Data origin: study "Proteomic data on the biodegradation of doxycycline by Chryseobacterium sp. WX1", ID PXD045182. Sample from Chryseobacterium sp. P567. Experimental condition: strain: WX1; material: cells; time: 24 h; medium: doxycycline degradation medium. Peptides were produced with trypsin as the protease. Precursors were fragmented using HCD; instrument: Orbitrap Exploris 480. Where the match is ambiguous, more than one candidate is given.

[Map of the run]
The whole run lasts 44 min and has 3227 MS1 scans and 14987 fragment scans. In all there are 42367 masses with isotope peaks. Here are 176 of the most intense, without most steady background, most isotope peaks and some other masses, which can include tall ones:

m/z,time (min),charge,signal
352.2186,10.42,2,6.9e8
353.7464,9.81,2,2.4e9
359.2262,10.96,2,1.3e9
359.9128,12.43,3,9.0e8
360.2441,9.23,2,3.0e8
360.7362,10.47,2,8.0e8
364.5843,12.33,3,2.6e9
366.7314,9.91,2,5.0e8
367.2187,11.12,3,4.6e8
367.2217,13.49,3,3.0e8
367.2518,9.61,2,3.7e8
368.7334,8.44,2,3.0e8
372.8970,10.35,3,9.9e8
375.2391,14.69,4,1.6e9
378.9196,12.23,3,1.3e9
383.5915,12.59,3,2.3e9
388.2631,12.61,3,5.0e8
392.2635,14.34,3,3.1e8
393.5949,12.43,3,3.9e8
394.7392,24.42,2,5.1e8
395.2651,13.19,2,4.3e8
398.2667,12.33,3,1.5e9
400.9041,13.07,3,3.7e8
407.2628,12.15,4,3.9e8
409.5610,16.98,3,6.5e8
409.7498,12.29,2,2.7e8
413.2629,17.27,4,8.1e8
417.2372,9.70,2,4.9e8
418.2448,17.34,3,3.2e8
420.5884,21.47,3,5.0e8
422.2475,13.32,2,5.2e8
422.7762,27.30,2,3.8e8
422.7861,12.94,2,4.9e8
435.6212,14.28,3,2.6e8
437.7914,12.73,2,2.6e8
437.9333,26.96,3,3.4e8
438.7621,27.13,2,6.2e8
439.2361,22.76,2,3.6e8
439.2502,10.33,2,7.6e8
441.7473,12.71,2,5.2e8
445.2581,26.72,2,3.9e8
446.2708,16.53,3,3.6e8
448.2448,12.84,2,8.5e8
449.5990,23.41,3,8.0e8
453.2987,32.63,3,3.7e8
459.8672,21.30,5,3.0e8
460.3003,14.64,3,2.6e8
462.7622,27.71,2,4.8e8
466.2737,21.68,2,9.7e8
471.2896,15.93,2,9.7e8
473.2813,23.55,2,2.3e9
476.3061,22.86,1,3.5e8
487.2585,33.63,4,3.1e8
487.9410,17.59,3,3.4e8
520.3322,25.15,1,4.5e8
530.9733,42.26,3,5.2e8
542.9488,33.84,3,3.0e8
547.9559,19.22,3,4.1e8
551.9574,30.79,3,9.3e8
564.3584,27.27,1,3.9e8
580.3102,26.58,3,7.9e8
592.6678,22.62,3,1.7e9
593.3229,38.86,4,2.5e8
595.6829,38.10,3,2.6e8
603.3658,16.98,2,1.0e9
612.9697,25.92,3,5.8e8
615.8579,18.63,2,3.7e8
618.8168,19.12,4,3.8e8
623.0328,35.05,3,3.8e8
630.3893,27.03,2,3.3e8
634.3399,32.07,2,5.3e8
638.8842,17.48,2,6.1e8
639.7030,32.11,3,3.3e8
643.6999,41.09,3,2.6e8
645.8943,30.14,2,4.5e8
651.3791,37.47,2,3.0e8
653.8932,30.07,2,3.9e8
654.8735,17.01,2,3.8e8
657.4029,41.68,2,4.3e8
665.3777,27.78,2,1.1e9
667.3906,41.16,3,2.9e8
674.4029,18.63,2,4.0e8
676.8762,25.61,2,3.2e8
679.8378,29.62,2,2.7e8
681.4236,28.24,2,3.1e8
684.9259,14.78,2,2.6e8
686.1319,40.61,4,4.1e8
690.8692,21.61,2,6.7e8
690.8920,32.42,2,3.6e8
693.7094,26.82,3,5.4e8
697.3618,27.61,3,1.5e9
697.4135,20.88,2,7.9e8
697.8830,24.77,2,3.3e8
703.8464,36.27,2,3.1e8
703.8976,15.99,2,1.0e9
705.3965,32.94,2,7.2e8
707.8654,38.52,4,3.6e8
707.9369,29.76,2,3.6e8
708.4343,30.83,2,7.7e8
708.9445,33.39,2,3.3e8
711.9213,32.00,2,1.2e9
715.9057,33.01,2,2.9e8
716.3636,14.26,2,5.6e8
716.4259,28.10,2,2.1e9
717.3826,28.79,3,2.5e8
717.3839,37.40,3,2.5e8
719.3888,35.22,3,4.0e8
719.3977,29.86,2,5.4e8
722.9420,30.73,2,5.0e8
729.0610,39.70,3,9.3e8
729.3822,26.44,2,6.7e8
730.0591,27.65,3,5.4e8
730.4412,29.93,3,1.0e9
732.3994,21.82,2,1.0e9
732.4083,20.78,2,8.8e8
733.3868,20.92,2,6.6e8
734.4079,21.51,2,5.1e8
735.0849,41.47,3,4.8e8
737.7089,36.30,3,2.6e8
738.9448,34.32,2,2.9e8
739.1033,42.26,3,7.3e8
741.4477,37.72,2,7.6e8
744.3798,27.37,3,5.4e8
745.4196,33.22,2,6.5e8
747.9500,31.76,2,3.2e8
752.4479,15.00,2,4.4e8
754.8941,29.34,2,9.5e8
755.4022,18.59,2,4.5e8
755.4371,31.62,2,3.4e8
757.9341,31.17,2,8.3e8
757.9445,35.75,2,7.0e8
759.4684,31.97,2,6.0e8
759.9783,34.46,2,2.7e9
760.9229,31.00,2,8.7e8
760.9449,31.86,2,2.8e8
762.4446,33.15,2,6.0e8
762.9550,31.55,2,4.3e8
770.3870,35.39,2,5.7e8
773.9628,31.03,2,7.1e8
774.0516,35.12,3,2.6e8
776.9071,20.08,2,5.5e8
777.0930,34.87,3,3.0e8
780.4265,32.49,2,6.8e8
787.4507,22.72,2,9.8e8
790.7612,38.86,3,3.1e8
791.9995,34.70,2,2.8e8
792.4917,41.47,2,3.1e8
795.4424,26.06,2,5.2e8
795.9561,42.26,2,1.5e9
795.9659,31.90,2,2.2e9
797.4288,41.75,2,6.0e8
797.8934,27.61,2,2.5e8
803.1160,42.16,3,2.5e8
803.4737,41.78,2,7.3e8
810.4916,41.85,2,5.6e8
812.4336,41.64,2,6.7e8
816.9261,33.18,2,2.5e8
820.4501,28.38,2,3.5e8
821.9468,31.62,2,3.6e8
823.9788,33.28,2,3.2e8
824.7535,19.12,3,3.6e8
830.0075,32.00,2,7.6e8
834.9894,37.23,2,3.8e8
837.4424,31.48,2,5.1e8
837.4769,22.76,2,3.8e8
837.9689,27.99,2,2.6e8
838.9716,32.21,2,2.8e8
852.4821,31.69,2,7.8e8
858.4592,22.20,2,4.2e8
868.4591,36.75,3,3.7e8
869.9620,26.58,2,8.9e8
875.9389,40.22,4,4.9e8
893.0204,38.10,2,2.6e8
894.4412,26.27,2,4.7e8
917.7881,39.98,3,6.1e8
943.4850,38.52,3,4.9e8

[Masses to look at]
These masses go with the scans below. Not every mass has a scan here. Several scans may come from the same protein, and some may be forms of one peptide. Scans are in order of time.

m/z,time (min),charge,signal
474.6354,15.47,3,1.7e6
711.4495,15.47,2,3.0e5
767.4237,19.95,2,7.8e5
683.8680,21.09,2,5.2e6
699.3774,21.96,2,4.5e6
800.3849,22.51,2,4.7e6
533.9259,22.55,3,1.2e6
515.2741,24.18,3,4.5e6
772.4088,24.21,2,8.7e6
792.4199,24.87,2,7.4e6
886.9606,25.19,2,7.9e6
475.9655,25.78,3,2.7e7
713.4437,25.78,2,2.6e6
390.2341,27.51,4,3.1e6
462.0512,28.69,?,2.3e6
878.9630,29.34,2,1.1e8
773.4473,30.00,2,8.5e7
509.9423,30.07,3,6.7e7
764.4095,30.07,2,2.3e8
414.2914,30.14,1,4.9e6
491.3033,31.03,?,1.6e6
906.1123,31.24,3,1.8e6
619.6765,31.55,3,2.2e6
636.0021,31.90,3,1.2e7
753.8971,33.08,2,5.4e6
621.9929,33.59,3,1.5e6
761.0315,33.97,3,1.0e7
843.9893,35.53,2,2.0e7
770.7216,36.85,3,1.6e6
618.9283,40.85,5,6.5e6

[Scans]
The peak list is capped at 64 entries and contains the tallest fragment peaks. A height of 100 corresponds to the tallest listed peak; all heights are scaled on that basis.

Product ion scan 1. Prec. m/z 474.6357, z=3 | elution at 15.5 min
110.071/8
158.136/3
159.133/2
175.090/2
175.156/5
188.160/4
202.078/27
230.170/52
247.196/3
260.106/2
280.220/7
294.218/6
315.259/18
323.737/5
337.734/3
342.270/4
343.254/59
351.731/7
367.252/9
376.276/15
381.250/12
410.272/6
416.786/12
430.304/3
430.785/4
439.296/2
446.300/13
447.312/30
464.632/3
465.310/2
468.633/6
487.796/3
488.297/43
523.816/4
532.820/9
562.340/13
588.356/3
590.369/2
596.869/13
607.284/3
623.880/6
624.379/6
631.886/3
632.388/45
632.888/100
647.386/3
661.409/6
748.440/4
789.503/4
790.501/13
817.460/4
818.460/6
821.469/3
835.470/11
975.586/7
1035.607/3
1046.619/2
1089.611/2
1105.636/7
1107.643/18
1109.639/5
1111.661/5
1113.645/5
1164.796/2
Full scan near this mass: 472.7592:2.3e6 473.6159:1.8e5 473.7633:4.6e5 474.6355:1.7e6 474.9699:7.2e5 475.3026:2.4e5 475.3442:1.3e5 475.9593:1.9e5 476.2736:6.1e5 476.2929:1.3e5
Best hit: [TMT6plex]-K[TMT6plex]SSVDAK[TMT6plex], 99%
Peak identities: 376.276 (y1), 447.312 (y2), 562.340 (y3), 661.409 (y4), 748.440 (y5), 835.470 (y6), 294.218 (b1^2), 337.734 (b2^2), 381.250 (b3^2), 430.785 (b4^2), 975.586 (b5), 488.297 (b5^2), 1046.619 (b6), 523.816 (b6^2), 817.460 (y6-H2O), 468.633 (prec-H2O^3), 230.170 (intact tag)

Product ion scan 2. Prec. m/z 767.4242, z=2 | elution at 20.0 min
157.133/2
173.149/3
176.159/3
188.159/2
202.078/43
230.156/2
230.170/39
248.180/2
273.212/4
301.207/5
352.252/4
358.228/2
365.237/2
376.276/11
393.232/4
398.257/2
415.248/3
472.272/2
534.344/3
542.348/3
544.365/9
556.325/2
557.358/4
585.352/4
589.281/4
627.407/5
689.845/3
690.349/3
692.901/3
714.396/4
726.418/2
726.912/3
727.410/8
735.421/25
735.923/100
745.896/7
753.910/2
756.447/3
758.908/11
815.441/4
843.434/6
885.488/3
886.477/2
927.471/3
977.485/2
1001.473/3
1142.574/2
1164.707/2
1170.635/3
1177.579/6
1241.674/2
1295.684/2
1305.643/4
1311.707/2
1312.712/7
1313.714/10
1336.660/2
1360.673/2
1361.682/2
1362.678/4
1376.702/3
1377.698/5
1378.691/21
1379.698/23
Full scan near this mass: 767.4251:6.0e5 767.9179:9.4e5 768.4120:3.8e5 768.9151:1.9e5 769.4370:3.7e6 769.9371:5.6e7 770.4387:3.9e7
Best hit: [TMT6plex]-ANGLEEM[Oxidation]PAK[TMT6plex], 90%
Peak identities: 376.276 (y1), 544.365 (y3), 301.207 (b1), 415.248 (b2), 472.272 (b3), 585.352 (b4), 714.396 (b5), 843.434 (b6), 756.447 (y5-CH4SO), 885.488 (y6-CH4SO), 273.212 (a1), 557.358 (a4), 815.441 (a6), 735.421 (prec-CH4SO^2), 758.908 (prec-NH3^2), 230.170 (intact tag)

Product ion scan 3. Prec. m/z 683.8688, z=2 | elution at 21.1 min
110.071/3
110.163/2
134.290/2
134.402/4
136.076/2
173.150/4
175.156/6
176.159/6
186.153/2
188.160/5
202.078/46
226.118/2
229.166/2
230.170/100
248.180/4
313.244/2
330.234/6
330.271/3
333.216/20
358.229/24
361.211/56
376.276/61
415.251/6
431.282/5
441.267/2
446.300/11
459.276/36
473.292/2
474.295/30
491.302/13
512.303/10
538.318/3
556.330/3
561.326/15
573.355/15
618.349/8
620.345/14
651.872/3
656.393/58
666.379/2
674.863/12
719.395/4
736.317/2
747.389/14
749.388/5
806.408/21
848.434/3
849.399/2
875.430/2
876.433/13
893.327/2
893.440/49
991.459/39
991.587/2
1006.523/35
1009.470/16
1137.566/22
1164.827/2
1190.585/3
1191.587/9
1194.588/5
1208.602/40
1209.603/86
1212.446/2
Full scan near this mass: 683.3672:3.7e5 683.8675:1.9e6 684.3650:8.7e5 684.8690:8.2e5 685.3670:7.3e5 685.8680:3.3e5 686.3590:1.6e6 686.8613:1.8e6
Best hit: [TMT6plex]-MISGEEDK[TMT6plex], 99%
Peak identities: 376.276 (y1), 491.302 (y2), 620.345 (y3), 749.388 (y4), 806.408 (y5), 893.440 (y6), 1006.523 (y7), 361.211 (b1), 474.295 (b2), 561.326 (b3), 618.349 (b4), 747.389 (b5), 876.433 (b6), 991.459 (b7), 473.292 (y2-H2O), 875.430 (y6-H2O), 333.216 (a1), 446.300 (a2), 719.395 (a5), 848.434 (a6), 674.863 (prec-H2O^2), 230.170 (intact tag)

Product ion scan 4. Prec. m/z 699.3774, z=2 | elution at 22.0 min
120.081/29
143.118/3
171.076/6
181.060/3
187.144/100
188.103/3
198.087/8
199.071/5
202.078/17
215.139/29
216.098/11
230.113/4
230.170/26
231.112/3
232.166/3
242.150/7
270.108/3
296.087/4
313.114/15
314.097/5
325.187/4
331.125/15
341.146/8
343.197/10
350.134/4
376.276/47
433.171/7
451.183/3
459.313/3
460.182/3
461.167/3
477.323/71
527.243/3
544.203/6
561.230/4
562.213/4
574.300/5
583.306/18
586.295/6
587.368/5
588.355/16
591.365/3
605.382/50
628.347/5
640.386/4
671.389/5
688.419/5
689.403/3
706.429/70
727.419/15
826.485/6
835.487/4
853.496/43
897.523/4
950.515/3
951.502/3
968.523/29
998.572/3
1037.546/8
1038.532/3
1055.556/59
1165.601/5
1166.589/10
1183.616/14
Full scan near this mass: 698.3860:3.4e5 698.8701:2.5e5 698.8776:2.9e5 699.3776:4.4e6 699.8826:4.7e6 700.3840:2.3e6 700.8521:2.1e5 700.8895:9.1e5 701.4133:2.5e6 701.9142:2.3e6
Best hit: TLQSDFTQTK[TMT6plex], 99%
Peak identities: 376.276 (y1), 477.323 (y2), 605.382 (y3), 706.429 (y4), 853.496 (y5), 968.523 (y6), 1055.556 (y7), 1183.616 (y8), 215.139 (b2), 343.197 (b3), 459.313 (y2-H2O), 587.368 (y3-H2O), 588.355 (y3-NH3), 688.419 (y4-H2O), 689.403 (y4-NH3), 835.487 (y5-H2O), 950.515 (y6-H2O), 951.502 (y6-NH3), 1037.546 (y7-H2O), 1038.532 (y7-NH3), 1165.601 (y8-H2O), 1166.589 (y8-NH3), 583.306 (y8-H2O^2), 325.187 (b3-H2O), 527.243 (b5-H2O), 187.144 (a2), 188.103 (QS-CO internal), 198.087 (QS-H2O internal), 216.098 (QS internal), 230.113 (TQ internal), 242.150 (LQ internal), 313.114 (QSD-H2O internal), 331.125 (QSD internal), 350.134 (SDF internal), 451.183 (SDFT internal), 120.081 (immonium F), 230.170 (intact tag)

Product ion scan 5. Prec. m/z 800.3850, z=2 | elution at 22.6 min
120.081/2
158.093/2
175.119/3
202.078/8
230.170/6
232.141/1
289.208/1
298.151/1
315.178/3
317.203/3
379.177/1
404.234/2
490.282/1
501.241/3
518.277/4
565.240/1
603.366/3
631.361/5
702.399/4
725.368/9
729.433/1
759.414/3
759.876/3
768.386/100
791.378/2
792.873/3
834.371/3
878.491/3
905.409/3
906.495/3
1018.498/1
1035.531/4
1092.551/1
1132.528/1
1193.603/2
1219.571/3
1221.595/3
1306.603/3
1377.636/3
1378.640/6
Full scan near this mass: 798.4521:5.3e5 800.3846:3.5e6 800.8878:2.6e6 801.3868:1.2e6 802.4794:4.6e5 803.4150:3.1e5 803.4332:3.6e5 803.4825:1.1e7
Best hit: [TMT6plex]-SSNLAGFEGEM[Oxidation]GR, 99%
Peak identities: 175.119 (y1), 232.141 (y2), 379.177 (y3), 565.240 (y5), 317.203 (b1), 404.234 (b2), 518.277 (b3), 631.361 (b4), 702.399 (b5), 759.414 (b6), 906.495 (b7), 1035.531 (b8), 1092.551 (b9), 1221.595 (b10), 158.093 (y1-NH3), 315.178 (y3-CH4SO), 501.241 (y5-CH4SO), 834.371 (y8-CH4SO), 905.409 (y9-CH4SO), 1219.571 (y12-CH4SO), 1018.498 (b8-NH3), 289.208 (a1), 490.282 (a3), 603.366 (a4), 878.491 (a7), 1193.603 (a10), 768.386 (prec-CH4SO^2), 791.378 (prec-H2O^2), 120.081 (immonium F), 230.170 (intact tag)

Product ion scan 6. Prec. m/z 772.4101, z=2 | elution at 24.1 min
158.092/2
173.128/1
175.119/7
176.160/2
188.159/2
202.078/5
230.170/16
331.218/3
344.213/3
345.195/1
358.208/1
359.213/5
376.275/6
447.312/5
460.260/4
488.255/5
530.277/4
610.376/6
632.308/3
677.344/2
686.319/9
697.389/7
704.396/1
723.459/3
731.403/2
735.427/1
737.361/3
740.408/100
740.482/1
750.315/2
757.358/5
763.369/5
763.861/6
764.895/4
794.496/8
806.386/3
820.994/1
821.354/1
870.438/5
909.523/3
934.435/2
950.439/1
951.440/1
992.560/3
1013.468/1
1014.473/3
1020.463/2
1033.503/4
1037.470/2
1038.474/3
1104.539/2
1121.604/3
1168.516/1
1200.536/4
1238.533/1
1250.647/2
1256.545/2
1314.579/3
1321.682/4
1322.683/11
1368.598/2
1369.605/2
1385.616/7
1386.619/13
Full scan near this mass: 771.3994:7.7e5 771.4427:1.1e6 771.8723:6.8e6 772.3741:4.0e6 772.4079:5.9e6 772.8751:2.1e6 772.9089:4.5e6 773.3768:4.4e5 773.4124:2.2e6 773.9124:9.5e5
Best hit: [TMT6plex]-EEM[Oxidation]DALYAK[TMT6plex], 99%
Peak identities: 376.275 (y1), 447.312 (y2), 610.376 (y3), 723.459 (y4), 794.496 (y5), 909.523 (y6), 359.213 (b1), 488.255 (b2), 750.315 (b4), 821.354 (b5), 934.435 (b6), 992.560 (y7-CH4SO), 1121.604 (y8-CH4SO), 686.319 (b4-CH4SO), 757.358 (b5-CH4SO), 870.438 (b6-CH4SO), 1033.503 (b7-CH4SO), 1104.539 (b8-CH4SO), 331.218 (a1), 460.260 (a2), 740.408 (prec-CH4SO^2), 230.170 (intact tag)
Probably mixed in: [TMT6plex]-NGEFESGSMSLR [z=2] - 175.119 (y1), 530.277 (b3), 677.344 (b4), 737.361 (y7), 806.386 (b5), 950.439 (b7), 1013.468 (y9), 1037.470 (b8), 1168.516 (b9)

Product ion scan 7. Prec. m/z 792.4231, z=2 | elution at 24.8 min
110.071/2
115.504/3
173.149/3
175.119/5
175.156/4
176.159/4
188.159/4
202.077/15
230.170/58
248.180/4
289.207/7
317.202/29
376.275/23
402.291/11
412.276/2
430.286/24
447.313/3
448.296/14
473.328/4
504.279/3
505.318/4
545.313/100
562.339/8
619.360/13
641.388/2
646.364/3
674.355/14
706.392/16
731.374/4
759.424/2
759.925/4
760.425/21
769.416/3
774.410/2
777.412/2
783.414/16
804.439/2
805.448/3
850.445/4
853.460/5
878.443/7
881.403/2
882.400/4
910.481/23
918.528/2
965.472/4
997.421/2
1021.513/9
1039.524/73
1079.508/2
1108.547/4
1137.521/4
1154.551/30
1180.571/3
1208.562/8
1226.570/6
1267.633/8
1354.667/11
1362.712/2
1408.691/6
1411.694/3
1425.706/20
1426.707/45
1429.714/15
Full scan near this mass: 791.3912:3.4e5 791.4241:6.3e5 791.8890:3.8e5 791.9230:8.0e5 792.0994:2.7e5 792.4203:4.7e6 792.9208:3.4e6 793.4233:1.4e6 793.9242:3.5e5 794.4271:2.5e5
Best hit: [TMT6plex]-SLN[Deamidated]EGFSGGEK[TMT6plex], 99%
Peak identities: 376.275 (y1), 505.318 (y2), 562.339 (y3), 619.360 (y4), 706.392 (y5), 853.460 (y6), 910.481 (y7), 1039.524 (y8), 1154.551 (y9), 1267.633 (y10), 317.202 (b1), 430.286 (b2), 545.313 (b3), 674.355 (b4), 731.374 (b5), 878.443 (b6), 965.472 (b7), 1208.562 (b10), 1021.513 (y8-H2O), 1137.521 (y9-NH3), 412.276 (b2-H2O), 289.207 (a1), 402.291 (a2), 646.364 (a4), 850.445 (a6), 1180.571 (a10), 783.414 (prec-H2O^2), 230.170 (intact tag)

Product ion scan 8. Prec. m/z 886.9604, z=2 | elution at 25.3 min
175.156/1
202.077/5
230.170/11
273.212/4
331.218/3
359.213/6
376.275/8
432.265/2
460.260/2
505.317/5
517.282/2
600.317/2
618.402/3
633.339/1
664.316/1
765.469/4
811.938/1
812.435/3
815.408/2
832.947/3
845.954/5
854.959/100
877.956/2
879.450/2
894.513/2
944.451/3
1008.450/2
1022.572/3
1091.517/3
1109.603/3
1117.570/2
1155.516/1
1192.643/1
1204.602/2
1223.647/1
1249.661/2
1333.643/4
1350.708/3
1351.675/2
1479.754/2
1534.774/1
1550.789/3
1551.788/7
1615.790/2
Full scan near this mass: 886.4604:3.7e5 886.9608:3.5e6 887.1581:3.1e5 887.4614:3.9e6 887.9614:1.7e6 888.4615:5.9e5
Best hit: [TMT6plex]-ETGM[Oxidation]SQEFIEK[TMT6plex], 99%
Peak identities: 376.275 (y1), 505.317 (y2), 618.402 (y3), 765.469 (y4), 894.513 (y5), 1022.572 (y6), 1109.603 (y7), 359.213 (b1), 460.260 (b2), 517.282 (b3), 664.316 (b4), 1008.450 (b7), 1155.516 (b8), 1192.643 (y8-CH4SO), 1249.661 (y9-CH4SO), 1350.708 (y10-CH4SO), 600.317 (b4-CH4SO), 815.408 (b6-CH4SO), 944.451 (b7-CH4SO), 1091.517 (b8-CH4SO), 1204.602 (b9-CH4SO), 1333.643 (b10-CH4SO), 331.218 (a1), 432.265 (a2), 854.959 (prec-CH4SO^2), 877.956 (prec-H2O^2), 230.170 (intact tag)

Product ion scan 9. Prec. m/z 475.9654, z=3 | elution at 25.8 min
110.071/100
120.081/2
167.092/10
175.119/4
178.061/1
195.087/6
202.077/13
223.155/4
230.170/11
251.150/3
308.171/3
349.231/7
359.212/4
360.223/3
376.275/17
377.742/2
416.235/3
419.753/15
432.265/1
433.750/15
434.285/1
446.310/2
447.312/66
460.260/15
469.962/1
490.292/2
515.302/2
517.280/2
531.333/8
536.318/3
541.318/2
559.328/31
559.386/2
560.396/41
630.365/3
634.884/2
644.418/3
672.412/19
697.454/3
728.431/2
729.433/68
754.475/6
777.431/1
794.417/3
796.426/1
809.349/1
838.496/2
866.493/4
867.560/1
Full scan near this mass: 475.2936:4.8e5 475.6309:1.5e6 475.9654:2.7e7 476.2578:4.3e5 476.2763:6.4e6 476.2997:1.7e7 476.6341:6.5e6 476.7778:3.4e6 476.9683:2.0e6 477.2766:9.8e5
Best hit: [TMT6plex]-ETVIGHLAK[TMT6plex], 99%
Peak identities: 376.275 (y1), 447.312 (y2), 560.396 (y3), 697.454 (y4), 349.231 (y4^2), 754.475 (y5), 377.742 (y5^2), 867.560 (y6), 434.285 (y6^2), 359.212 (b1), 460.260 (b2), 559.328 (b3), 672.412 (b4), 729.433 (b5), 866.493 (b6), 433.750 (b6^2), 490.292 (b7^2), 541.318 (b3-H2O), 432.265 (a2), 531.333 (a3), 644.418 (a4), 838.496 (a6), 469.962 (prec-H2O^3), 167.092 (GH-CO internal), 195.087 (GH internal), 223.155 (HL-CO internal), 251.150 (HL internal), 308.171 (IGH internal), 110.071 (immonium H), 230.170 (intact tag)

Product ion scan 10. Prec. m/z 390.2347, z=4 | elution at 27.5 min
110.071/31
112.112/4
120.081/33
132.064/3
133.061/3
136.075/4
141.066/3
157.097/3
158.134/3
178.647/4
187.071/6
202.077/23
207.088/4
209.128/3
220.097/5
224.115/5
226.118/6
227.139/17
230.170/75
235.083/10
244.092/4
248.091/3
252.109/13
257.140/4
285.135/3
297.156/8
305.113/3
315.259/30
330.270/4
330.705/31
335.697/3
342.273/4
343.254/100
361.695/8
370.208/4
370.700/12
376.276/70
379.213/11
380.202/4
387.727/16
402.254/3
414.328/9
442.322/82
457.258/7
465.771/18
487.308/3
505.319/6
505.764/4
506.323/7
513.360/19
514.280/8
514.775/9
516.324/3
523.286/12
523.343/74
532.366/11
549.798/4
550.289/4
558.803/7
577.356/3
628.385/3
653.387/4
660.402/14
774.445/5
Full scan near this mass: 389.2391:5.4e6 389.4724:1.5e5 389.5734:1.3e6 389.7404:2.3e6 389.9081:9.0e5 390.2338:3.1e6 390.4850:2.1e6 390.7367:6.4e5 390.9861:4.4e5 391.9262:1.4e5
Best hit: [TMT6plex]-IVADGVNHFK[TMT6plex], 99%
Peak identities: 376.276 (y1), 523.343 (y2), 660.402 (y3), 330.705 (y3^2), 774.445 (y4), 387.727 (y4^2), 465.771 (y6^2), 523.286 (y7^2), 558.803 (y8^2), 343.254 (b1), 442.322 (b2), 513.360 (b3), 628.385 (b4), 379.213 (y4-NH3^2), 457.258 (y6-NH3^2), 514.280 (y7-H2O^2), 514.775 (y7-NH3^2), 549.798 (y8-H2O^2), 550.289 (y8-NH3^2), 315.259 (a1), 414.328 (a2), 157.097 (GV internal), 187.071 (AD internal), 224.115 (NH-CO internal), 244.092 (ADG internal), 252.109 (NH internal), 257.140 (HF-CO internal), 285.135 (HF internal), 110.071 (immonium H), 120.081 (immonium F), 230.170 (intact tag)

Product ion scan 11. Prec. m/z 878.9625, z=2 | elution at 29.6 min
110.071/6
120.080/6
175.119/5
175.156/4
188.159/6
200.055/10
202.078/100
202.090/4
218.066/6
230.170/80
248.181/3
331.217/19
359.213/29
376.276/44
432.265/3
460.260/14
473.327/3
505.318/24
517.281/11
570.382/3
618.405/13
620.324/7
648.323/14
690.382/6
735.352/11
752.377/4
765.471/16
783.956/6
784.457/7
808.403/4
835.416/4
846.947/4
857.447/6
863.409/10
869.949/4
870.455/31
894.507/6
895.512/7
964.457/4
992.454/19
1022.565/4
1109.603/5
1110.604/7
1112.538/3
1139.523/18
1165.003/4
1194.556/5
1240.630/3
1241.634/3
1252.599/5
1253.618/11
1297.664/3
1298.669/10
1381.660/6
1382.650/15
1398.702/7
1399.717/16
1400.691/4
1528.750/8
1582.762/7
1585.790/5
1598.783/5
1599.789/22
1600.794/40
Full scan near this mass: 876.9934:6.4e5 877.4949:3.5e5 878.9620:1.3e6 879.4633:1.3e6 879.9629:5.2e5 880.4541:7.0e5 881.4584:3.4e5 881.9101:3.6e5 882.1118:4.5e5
Compared with scan 8, the neutral mass is about 16.00 Da lighter. Shared peaks include scan 8's b3, y1, y2, y3, y4, y5, y6 and y7. Moved by the same mass: that scan's b4 to 648.323, b7 to 992.454, b8 to 1139.523.
Best hit: [TMT6plex]-ETGMSQEFIEK[TMT6plex], 99%
Peak identities: 376.276 (y1), 505.318 (y2), 618.405 (y3), 765.471 (y4), 894.507 (y5), 1022.565 (y6), 1109.603 (y7), 1240.630 (y8), 1297.664 (y9), 1398.702 (y10), 359.213 (b1), 460.260 (b2), 517.281 (b3), 648.323 (b4), 735.352 (b5), 863.409 (b6), 992.454 (b7), 1139.523 (b8), 1252.599 (b9), 1381.660 (b10), 331.217 (a1), 432.265 (a2), 620.324 (a4), 835.416 (a6), 964.457 (a7), 869.949 (prec-H2O^2), 870.455 (prec-NH3^2), 120.080 (immonium F), 230.170 (intact tag), 1110.604 (y7 13C), 1241.634 (y8 13C)

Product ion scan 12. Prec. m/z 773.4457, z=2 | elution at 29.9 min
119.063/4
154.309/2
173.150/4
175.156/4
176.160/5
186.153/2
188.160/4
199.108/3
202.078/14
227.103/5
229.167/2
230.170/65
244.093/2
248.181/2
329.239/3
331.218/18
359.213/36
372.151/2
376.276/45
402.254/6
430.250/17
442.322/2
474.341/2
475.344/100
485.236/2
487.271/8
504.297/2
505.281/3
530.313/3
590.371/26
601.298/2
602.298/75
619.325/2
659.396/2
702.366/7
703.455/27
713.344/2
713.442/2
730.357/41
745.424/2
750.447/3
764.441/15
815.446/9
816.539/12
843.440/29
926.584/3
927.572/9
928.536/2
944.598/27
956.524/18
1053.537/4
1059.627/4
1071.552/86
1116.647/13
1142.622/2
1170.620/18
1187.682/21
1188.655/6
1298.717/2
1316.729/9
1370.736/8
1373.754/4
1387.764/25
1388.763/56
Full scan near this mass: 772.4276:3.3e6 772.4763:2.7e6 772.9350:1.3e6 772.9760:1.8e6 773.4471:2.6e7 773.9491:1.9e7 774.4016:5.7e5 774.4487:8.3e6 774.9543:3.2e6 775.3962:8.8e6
Best hit: [TMT6plex]-EAGDQILDVK[TMT6plex], 99%
Peak identities: 376.276 (y1), 475.344 (y2), 590.371 (y3), 703.455 (y4), 816.539 (y5), 944.598 (y6), 1059.627 (y7), 530.313 (y7^2), 1116.647 (y8), 1187.682 (y9), 359.213 (b1), 430.250 (b2), 487.271 (b3), 602.298 (b4), 730.357 (b5), 843.440 (b6), 956.524 (b7), 1071.552 (b8), 1170.620 (b9), 926.584 (y6-H2O), 927.572 (y6-NH3), 1053.537 (b8-H2O), 331.218 (a1), 402.254 (a2), 702.366 (a5), 815.446 (a6), 928.536 (a7), 1142.622 (a9), 764.441 (prec-H2O^2), 244.093 (DQ internal), 372.151 (AGDQ internal), 230.170 (intact tag)

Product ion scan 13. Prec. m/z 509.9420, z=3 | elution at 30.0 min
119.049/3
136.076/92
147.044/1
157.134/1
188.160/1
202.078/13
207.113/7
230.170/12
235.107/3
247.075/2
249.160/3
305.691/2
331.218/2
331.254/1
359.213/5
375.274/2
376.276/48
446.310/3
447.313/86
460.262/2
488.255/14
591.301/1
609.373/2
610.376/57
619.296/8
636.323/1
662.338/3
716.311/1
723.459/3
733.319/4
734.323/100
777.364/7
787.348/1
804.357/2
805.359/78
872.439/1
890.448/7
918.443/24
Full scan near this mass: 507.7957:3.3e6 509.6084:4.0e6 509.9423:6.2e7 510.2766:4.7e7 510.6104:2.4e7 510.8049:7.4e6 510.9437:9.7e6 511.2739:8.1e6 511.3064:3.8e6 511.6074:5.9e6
Compared with scan 6, this peptide measures about 16.00 Da lighter. The peaks in common include that scan's b1, b2, y1, y2, y3 and y4. Moved by the same mass: scan 6's b4 to 734.323, b5 to 805.359, b6 to 918.443.
Best hit: [TMT6plex]-EEMDALYAK[TMT6plex], 99%
Peak identities: 376.276 (y1), 447.313 (y2), 610.376 (y3), 305.691 (y3^2), 723.459 (y4), 359.213 (b1), 488.255 (b2), 619.296 (b3), 734.323 (b4), 805.359 (b5), 918.443 (b6), 716.311 (b4-H2O), 787.348 (b5-H2O), 331.218 (a1), 460.262 (a2), 591.301 (a3), 777.364 (a5), 890.448 (a6), 207.113 (YA-CO internal), 235.107 (YA internal), 247.075 (MD internal), 136.076 (immonium Y), 230.170 (intact tag)

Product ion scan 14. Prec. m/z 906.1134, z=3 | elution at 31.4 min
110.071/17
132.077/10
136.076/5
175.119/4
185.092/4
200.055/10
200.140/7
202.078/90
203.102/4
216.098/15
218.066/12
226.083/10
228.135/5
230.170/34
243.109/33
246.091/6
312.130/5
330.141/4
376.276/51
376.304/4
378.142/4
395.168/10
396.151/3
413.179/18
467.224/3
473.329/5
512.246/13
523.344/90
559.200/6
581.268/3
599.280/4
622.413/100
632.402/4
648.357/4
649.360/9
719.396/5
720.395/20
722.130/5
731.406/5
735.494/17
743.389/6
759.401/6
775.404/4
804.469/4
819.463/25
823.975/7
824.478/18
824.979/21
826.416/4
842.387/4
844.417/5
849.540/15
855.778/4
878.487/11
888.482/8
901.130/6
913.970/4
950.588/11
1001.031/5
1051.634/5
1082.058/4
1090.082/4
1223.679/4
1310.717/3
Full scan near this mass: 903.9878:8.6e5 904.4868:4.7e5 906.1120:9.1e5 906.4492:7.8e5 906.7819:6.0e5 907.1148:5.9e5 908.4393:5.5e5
Best hit: NQSTVSQVNM[Oxidation]TEASGDTTNIVFK[TMT6plex], 99%
Peak identities: 376.276 (y1), 523.344 (y2), 622.413 (y3), 735.494 (y4), 849.540 (y5), 950.588 (y6), 1051.634 (y7), 1223.679 (y9), 1310.717 (y10), 243.109 (b2), 330.141 (b3), 844.417 (b8), 226.083 (b2-NH3), 312.130 (b3-H2O), 413.179 (b4-H2O), 512.246 (b5-H2O), 599.280 (b6-H2O), 185.092 (TT-H2O internal), 200.140 (QV-CO internal), 203.102 (TT internal), 216.098 (QS internal), 228.135 (QV internal), 230.170 (intact tag)

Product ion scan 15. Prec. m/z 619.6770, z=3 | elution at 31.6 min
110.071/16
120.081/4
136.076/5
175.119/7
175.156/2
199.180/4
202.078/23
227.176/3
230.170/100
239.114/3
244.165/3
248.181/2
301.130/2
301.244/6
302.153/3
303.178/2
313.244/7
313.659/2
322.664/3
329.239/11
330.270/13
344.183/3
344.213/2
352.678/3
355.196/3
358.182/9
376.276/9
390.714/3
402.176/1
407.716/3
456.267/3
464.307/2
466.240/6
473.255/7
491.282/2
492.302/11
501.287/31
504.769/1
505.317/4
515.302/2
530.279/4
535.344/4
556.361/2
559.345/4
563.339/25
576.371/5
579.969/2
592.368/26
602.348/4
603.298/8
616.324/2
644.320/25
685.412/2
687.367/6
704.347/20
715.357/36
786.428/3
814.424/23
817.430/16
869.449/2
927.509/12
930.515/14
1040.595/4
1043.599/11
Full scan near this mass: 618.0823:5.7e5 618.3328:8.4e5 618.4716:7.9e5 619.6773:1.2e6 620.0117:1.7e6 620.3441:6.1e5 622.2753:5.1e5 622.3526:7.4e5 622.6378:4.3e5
Best hit: [TMT6plex]-NEGNAVLLITHYQR, 99%
Peak identities: 175.119 (y1), 303.178 (y2), 466.240 (y3), 603.298 (y4), 302.153 (y4^2), 704.347 (y5), 352.678 (y5^2), 817.430 (y6), 930.515 (y7), 1043.599 (y8), 344.213 (b1), 473.255 (b2), 530.279 (b3), 644.320 (b4), 715.357 (b5), 814.424 (b6), 927.509 (b7), 1040.595 (b8), 616.324 (a4), 786.428 (a6), 402.176 (THY internal), 110.071 (immonium H), 136.076 (immonium Y), 230.170 (intact tag)

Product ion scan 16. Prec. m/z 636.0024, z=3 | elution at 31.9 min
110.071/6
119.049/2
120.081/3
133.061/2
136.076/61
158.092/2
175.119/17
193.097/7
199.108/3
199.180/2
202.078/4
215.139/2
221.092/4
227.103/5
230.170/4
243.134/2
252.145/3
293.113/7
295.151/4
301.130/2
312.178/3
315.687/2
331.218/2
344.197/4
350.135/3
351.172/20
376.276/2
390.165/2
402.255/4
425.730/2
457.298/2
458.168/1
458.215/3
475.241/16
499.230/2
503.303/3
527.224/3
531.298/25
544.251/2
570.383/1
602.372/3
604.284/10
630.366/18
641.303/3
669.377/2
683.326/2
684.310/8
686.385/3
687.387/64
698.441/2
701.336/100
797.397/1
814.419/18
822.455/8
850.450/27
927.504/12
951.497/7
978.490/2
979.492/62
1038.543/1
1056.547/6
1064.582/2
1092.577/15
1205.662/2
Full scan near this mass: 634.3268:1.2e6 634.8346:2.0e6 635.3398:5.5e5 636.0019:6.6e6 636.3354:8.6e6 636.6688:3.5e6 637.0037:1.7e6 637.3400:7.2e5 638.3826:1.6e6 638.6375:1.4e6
Best hit: [TMT6plex]-TAEVGYELLPEYHR, 99%
Peak identities: 175.119 (y1), 312.178 (y2), 475.241 (y3), 604.284 (y4), 701.336 (y5), 351.172 (y5^2), 814.419 (y6), 927.504 (y7), 1056.547 (y8), 331.218 (b1), 402.255 (b2), 531.298 (b3), 630.366 (b4), 687.387 (b5), 850.450 (b6), 979.492 (b7), 1092.577 (b8), 1205.662 (b9), 158.092 (y1-NH3), 295.151 (y2-NH3), 458.215 (y3-NH3), 683.326 (y5-H2O), 684.310 (y5-NH3), 797.397 (y6-NH3), 1038.543 (y8-H2O), 669.377 (b5-H2O), 503.303 (a3), 602.372 (a4), 822.455 (a6), 951.497 (a7), 1064.582 (a8), 193.097 (GY-CO internal), 199.108 (PE-CO internal), 215.139 (EL-CO internal), 221.092 (GY internal), 227.103 (PE internal), 243.134 (EL internal), 293.113 (YE internal), 301.130 (YH internal), 350.135 (GYE internal), 390.165 (PEY internal), 527.224 (PEYH internal), 110.071 (immonium H), 136.076 (immonium Y), 230.170 (intact tag)

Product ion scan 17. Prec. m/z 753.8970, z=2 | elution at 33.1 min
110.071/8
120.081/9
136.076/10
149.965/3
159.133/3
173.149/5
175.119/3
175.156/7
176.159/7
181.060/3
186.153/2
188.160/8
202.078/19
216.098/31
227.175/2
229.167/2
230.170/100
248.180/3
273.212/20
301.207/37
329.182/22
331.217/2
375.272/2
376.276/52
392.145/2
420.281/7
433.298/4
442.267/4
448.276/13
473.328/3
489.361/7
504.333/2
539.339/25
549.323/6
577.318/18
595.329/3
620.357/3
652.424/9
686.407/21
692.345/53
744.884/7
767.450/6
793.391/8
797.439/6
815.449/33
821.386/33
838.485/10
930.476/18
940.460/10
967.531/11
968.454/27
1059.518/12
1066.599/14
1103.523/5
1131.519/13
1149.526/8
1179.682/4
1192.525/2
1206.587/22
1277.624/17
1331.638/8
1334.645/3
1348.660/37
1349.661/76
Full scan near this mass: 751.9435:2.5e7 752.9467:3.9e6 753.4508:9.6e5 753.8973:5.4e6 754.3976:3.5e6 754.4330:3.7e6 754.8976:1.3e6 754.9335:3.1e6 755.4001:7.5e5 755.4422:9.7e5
Best hit: [TMT6plex]-AFEDEFYK[TMT6plex], 99%
Peak identities: 376.276 (y1), 539.339 (y2), 686.407 (y3), 815.449 (y4), 930.476 (y5), 1059.518 (y6), 1206.587 (y7), 301.207 (b1), 448.276 (b2), 577.318 (b3), 692.345 (b4), 821.386 (b5), 968.454 (b6), 1131.519 (b7), 797.439 (y4-H2O), 273.212 (a1), 420.281 (a2), 549.323 (a3), 793.391 (a5), 940.460 (a6), 1103.523 (a7), 392.145 (FED internal), 120.081 (immonium F), 136.076 (immonium Y), 230.170 (intact tag)

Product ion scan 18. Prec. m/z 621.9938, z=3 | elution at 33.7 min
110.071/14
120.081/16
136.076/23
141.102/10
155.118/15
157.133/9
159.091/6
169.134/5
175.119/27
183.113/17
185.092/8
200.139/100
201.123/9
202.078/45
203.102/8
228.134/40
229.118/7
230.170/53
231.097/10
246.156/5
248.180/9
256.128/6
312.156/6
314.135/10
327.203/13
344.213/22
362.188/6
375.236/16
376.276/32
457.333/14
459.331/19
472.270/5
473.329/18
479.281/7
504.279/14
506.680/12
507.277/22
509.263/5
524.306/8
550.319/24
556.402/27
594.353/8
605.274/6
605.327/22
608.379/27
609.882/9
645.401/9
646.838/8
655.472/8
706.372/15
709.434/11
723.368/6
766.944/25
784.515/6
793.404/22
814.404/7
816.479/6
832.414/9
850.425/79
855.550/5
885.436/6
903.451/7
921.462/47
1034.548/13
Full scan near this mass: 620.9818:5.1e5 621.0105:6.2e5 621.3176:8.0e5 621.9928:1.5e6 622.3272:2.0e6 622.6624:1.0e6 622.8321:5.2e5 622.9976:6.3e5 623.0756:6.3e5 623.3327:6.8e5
Best hit: NIVTETTALAGSTTESLR, 99%
Peak identities: 175.119 (y1), 375.236 (y3), 504.279 (y4), 605.327 (y5), 706.372 (y6), 793.404 (y7), 850.425 (y8), 921.462 (y9), 1034.548 (y10), 228.134 (b2), 327.203 (b3), 832.414 (y8-H2O), 903.451 (y9-H2O), 509.263 (y10-NH3^2), 200.139 (a2)

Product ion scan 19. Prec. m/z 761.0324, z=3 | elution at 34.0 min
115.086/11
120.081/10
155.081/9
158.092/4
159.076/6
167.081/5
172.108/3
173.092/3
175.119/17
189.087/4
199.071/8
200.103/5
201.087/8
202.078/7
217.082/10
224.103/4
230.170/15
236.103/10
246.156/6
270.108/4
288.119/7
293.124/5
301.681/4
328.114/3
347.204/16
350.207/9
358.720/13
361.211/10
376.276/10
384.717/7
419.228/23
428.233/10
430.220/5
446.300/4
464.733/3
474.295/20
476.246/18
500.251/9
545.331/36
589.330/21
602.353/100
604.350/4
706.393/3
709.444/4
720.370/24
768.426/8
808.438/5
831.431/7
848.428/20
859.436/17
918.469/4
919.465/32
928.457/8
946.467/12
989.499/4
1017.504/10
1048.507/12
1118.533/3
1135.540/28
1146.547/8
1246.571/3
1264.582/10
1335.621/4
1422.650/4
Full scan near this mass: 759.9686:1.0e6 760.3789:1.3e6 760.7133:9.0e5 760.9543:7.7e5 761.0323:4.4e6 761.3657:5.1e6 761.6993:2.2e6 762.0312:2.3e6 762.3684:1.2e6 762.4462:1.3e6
Best hit: [TMT6plex]-MIAGPC[Carbamidomethyl]SAESEAQMLETAR, 99%
Peak identities: 175.119 (y1), 246.156 (y2), 347.204 (y3), 476.246 (y4), 589.330 (y5), 720.370 (y6), 848.428 (y7), 919.465 (y8), 1048.507 (y9), 1135.540 (y10), 1264.582 (y11), 1335.621 (y12), 1422.650 (y13), 361.211 (b1), 474.295 (b2), 545.331 (b3), 602.353 (b4), 859.436 (b6), 946.467 (b7), 1017.504 (b8), 1146.547 (b9), 158.092 (y1-NH3), 1246.571 (y11-H2O), 928.457 (b7-H2O), 446.300 (a2), 918.469 (a7), 155.081 (GP internal), 159.076 (SA internal), 172.108 (AQ-CO internal), 173.092 (TA internal), 189.087 (ES-CO internal), 199.071 (ES-H2O internal), 200.103 (AQ internal), 201.087 (AE internal), 217.082 (ES internal), 270.108 (SAE-H2O internal), 288.119 (SAE internal), 230.170 (intact tag)

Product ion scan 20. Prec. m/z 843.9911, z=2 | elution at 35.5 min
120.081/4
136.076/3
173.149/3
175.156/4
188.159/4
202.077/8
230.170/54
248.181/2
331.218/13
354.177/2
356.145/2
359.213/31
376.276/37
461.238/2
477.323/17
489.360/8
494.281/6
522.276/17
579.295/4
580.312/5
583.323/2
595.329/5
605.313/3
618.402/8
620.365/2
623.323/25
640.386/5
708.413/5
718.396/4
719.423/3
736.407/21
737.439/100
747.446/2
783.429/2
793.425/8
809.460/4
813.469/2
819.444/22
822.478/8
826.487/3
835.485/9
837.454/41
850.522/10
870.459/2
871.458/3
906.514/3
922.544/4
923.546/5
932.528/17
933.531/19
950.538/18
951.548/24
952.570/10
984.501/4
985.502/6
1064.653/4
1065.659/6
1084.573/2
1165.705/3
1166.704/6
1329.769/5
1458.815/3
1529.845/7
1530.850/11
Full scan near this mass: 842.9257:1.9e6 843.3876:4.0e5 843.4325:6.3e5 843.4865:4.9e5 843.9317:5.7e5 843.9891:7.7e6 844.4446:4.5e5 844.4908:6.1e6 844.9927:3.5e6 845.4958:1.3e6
Best hit: [TMT6plex]-EYTLTIPYTK[TMT6plex], 99%
Peak identities: 376.276 (y1), 477.323 (y2), 640.386 (y3), 737.439 (y4), 850.522 (y5), 1064.653 (y7), 1165.705 (y8), 359.213 (b1), 522.276 (b2), 623.323 (b3), 736.407 (b4), 837.454 (b5), 950.538 (b6), 719.423 (y4-H2O), 605.313 (b3-H2O), 718.396 (b4-H2O), 819.444 (b5-H2O), 932.528 (b6-H2O), 331.218 (a1), 494.281 (a2), 595.329 (a3), 708.413 (a4), 809.460 (a5), 922.544 (a6), 136.076 (immonium Y), 230.170 (intact tag), 923.546 (a6 13C), 933.531 (b6-H2O 13C)

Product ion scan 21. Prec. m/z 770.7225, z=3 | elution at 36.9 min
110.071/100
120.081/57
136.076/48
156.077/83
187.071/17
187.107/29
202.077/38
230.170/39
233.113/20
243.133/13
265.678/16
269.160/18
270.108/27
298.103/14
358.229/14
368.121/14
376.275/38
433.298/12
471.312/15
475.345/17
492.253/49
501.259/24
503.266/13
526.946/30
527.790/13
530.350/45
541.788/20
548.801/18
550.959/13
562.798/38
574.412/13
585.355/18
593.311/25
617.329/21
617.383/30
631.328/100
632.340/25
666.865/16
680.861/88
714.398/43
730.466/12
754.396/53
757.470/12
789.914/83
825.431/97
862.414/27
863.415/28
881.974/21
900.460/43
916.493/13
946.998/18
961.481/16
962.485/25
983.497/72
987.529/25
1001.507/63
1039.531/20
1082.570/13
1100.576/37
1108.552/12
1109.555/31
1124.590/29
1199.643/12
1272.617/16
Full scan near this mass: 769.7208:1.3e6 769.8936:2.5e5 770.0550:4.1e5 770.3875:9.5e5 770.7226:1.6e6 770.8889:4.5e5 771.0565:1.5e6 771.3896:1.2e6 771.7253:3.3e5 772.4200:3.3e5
Best hit: [TMT6plex]-TATEVANAHHVFAALEADVD, 99%
Peak identities: 233.113 (y2), 632.340 (b4), 916.493 (b7), 987.529 (b8), 1124.590 (b9), 562.798 (b9^2), 631.328 (b10^2), 680.861 (b11^2), 754.396 (b12^2), 789.914 (b13^2), 825.431 (b14^2), 881.974 (b15^2), 1039.531 (b18^2), 110.071 (immonium H), 120.081 (immonium F), 230.170 (intact tag)

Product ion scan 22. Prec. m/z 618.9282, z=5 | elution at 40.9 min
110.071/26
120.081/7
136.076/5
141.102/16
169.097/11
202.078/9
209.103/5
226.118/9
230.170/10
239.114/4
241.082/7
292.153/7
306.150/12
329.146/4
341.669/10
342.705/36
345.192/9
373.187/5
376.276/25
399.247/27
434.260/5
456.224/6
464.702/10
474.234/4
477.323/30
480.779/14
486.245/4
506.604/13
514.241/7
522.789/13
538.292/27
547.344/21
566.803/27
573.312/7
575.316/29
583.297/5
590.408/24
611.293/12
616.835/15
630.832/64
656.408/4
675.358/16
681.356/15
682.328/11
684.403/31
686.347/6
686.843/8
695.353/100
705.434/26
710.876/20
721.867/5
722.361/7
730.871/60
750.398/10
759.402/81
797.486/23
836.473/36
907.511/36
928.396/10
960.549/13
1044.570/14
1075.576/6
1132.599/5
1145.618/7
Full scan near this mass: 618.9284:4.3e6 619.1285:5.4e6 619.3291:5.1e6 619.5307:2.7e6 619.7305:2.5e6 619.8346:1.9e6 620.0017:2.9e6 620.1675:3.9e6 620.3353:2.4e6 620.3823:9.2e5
Best hit: not identified

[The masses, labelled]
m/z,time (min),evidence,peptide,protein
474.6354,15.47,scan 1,[TMT6plex]-K[TMT6plex]SSVDAK[TMT6plex],Outer membrane lipoprotein carrier protein LolA (A0A411DNT0)
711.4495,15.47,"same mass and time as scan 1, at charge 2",[TMT6plex]-K[TMT6plex]SSVDAK[TMT6plex],Outer membrane lipoprotein carrier protein LolA (A0A411DNT0)
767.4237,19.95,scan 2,[TMT6plex]-ANGLEEM[Oxidation]PAK[TMT6plex],sufC
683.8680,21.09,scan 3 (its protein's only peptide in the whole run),[TMT6plex]-MISGEEDK[TMT6plex],"UDP-2,3-diacylglucosamine diphosphatase (A0A1Z3W448) (rests on one peptide)"
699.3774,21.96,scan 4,TLQSDFTQTK[TMT6plex],Outer membrane lipoprotein carrier protein LolA (A0A411DNT0)
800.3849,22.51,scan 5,[TMT6plex]-SSNLAGFEGEM[Oxidation]GR,chorismate mutase (A0A411DT62)
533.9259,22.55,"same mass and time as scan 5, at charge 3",[TMT6plex]-SSNLAGFEGEM[Oxidation]GR,chorismate mutase (A0A411DT62)
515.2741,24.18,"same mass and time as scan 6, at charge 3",[TMT6plex]-EEM[Oxidation]DALYAK[TMT6plex],Probable ATP-binding protein YbiT (A0AAD1DX06)
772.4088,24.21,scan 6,[TMT6plex]-EEM[Oxidation]DALYAK[TMT6plex],Probable ATP-binding protein YbiT (A0AAD1DX06)
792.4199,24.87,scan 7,[TMT6plex]-SLN[Deamidated]EGFSGGEK[TMT6plex],sufC
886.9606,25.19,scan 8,[TMT6plex]-ETGM[Oxidation]SQEFIEK[TMT6plex],chorismate mutase (A0A411DT62)
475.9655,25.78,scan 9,[TMT6plex]-ETVIGHLAK[TMT6plex],AAA family ATPase (A0A411DK85)
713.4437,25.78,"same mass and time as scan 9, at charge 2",[TMT6plex]-ETVIGHLAK[TMT6plex],AAA family ATPase (A0A411DK85)
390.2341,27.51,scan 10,[TMT6plex]-IVADGVNHFK[TMT6plex],a variant or close relative of sufC
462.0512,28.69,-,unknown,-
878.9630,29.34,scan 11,[TMT6plex]-ETGMSQEFIEK[TMT6plex],chorismate mutase (A0A411DT62)
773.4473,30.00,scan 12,[TMT6plex]-EAGDQILDVK[TMT6plex],Probable ATP-binding protein YbiT (A0AAD1DX06)
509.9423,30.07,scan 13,[TMT6plex]-EEMDALYAK[TMT6plex],Probable ATP-binding protein YbiT (A0AAD1DX06)
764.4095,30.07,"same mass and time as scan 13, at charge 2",[TMT6plex]-EEMDALYAK[TMT6plex],Probable ATP-binding protein YbiT (A0AAD1DX06)
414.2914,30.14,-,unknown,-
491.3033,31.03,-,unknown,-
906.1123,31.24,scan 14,NQSTVSQVNM[Oxidation]TEASGDTTNIVFK[TMT6plex],Outer membrane lipoprotein carrier protein LolA (A0A411DNT0)
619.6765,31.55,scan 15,[TMT6plex]-NEGNAVLLITHYQR,sufC
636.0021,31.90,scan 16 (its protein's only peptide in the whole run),[TMT6plex]-TAEVGYELLPEYHR,N-acetyltransferase (A0A411DJ03) (rests on one peptide)
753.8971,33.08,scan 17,[TMT6plex]-AFEDEFYK[TMT6plex],AAA family ATPase (A0A411DK85)
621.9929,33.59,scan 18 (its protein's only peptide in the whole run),NIVTETTALAGSTTESLR,ABC transporter ATP-binding protein (A0A411DLM9) (rests on one peptide)
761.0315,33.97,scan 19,[TMT6plex]-MIAGPC[Carbamidomethyl]SAESEAQMLETAR,chorismate mutase (A0A411DT62)
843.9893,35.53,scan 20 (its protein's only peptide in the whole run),[TMT6plex]-EYTLTIPYTK[TMT6plex],M1 family peptidase (A0A411DRJ7) (rests on one peptide)
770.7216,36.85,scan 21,[TMT6plex]-TATEVANAHHVFAALEADVD,chorismate mutase (A0A411DT62)
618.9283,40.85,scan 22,unknown,-

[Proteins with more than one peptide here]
- Scans 1, 4 and 14: 3 peptides of Outer membrane lipoprotein carrier protein LolA (EU348_12885, A0A411DNT0, Chryseobacterium indologenes). These scans cover residues 45-54, 104-110 and 171-193 of its 208 residues.
- Scans 2, 7, 10 and 15: 4 peptides of Fe-S cluster assembly ATPase SufC (sufC, A0A411DRM2, Chryseobacterium indologenes) or of its close relatives.
- Scans 5, 8, 11, 19 and 21: 4 peptides of chorismate mutase (EU348_21155, A0A411DT62, Chryseobacterium indologenes). These scans cover residues 19-37, 85-104, 261-273 and 329-339 of its 359 residues.
- Scans 6, 12 and 13: 2 peptides of Probable ATP-binding protein YbiT (EG352_17465, A0AAD1DX06, Chryseobacterium indologenes). These scans cover residues 97-105 and 314-323 of its 540 residues.
- Scans 9 and 17: 2 peptides of AAA family ATPase (EU348_05970, A0A411DK85, Chryseobacterium indologenes). These scans cover residues 636-644 and 664-671 of its 708 residues.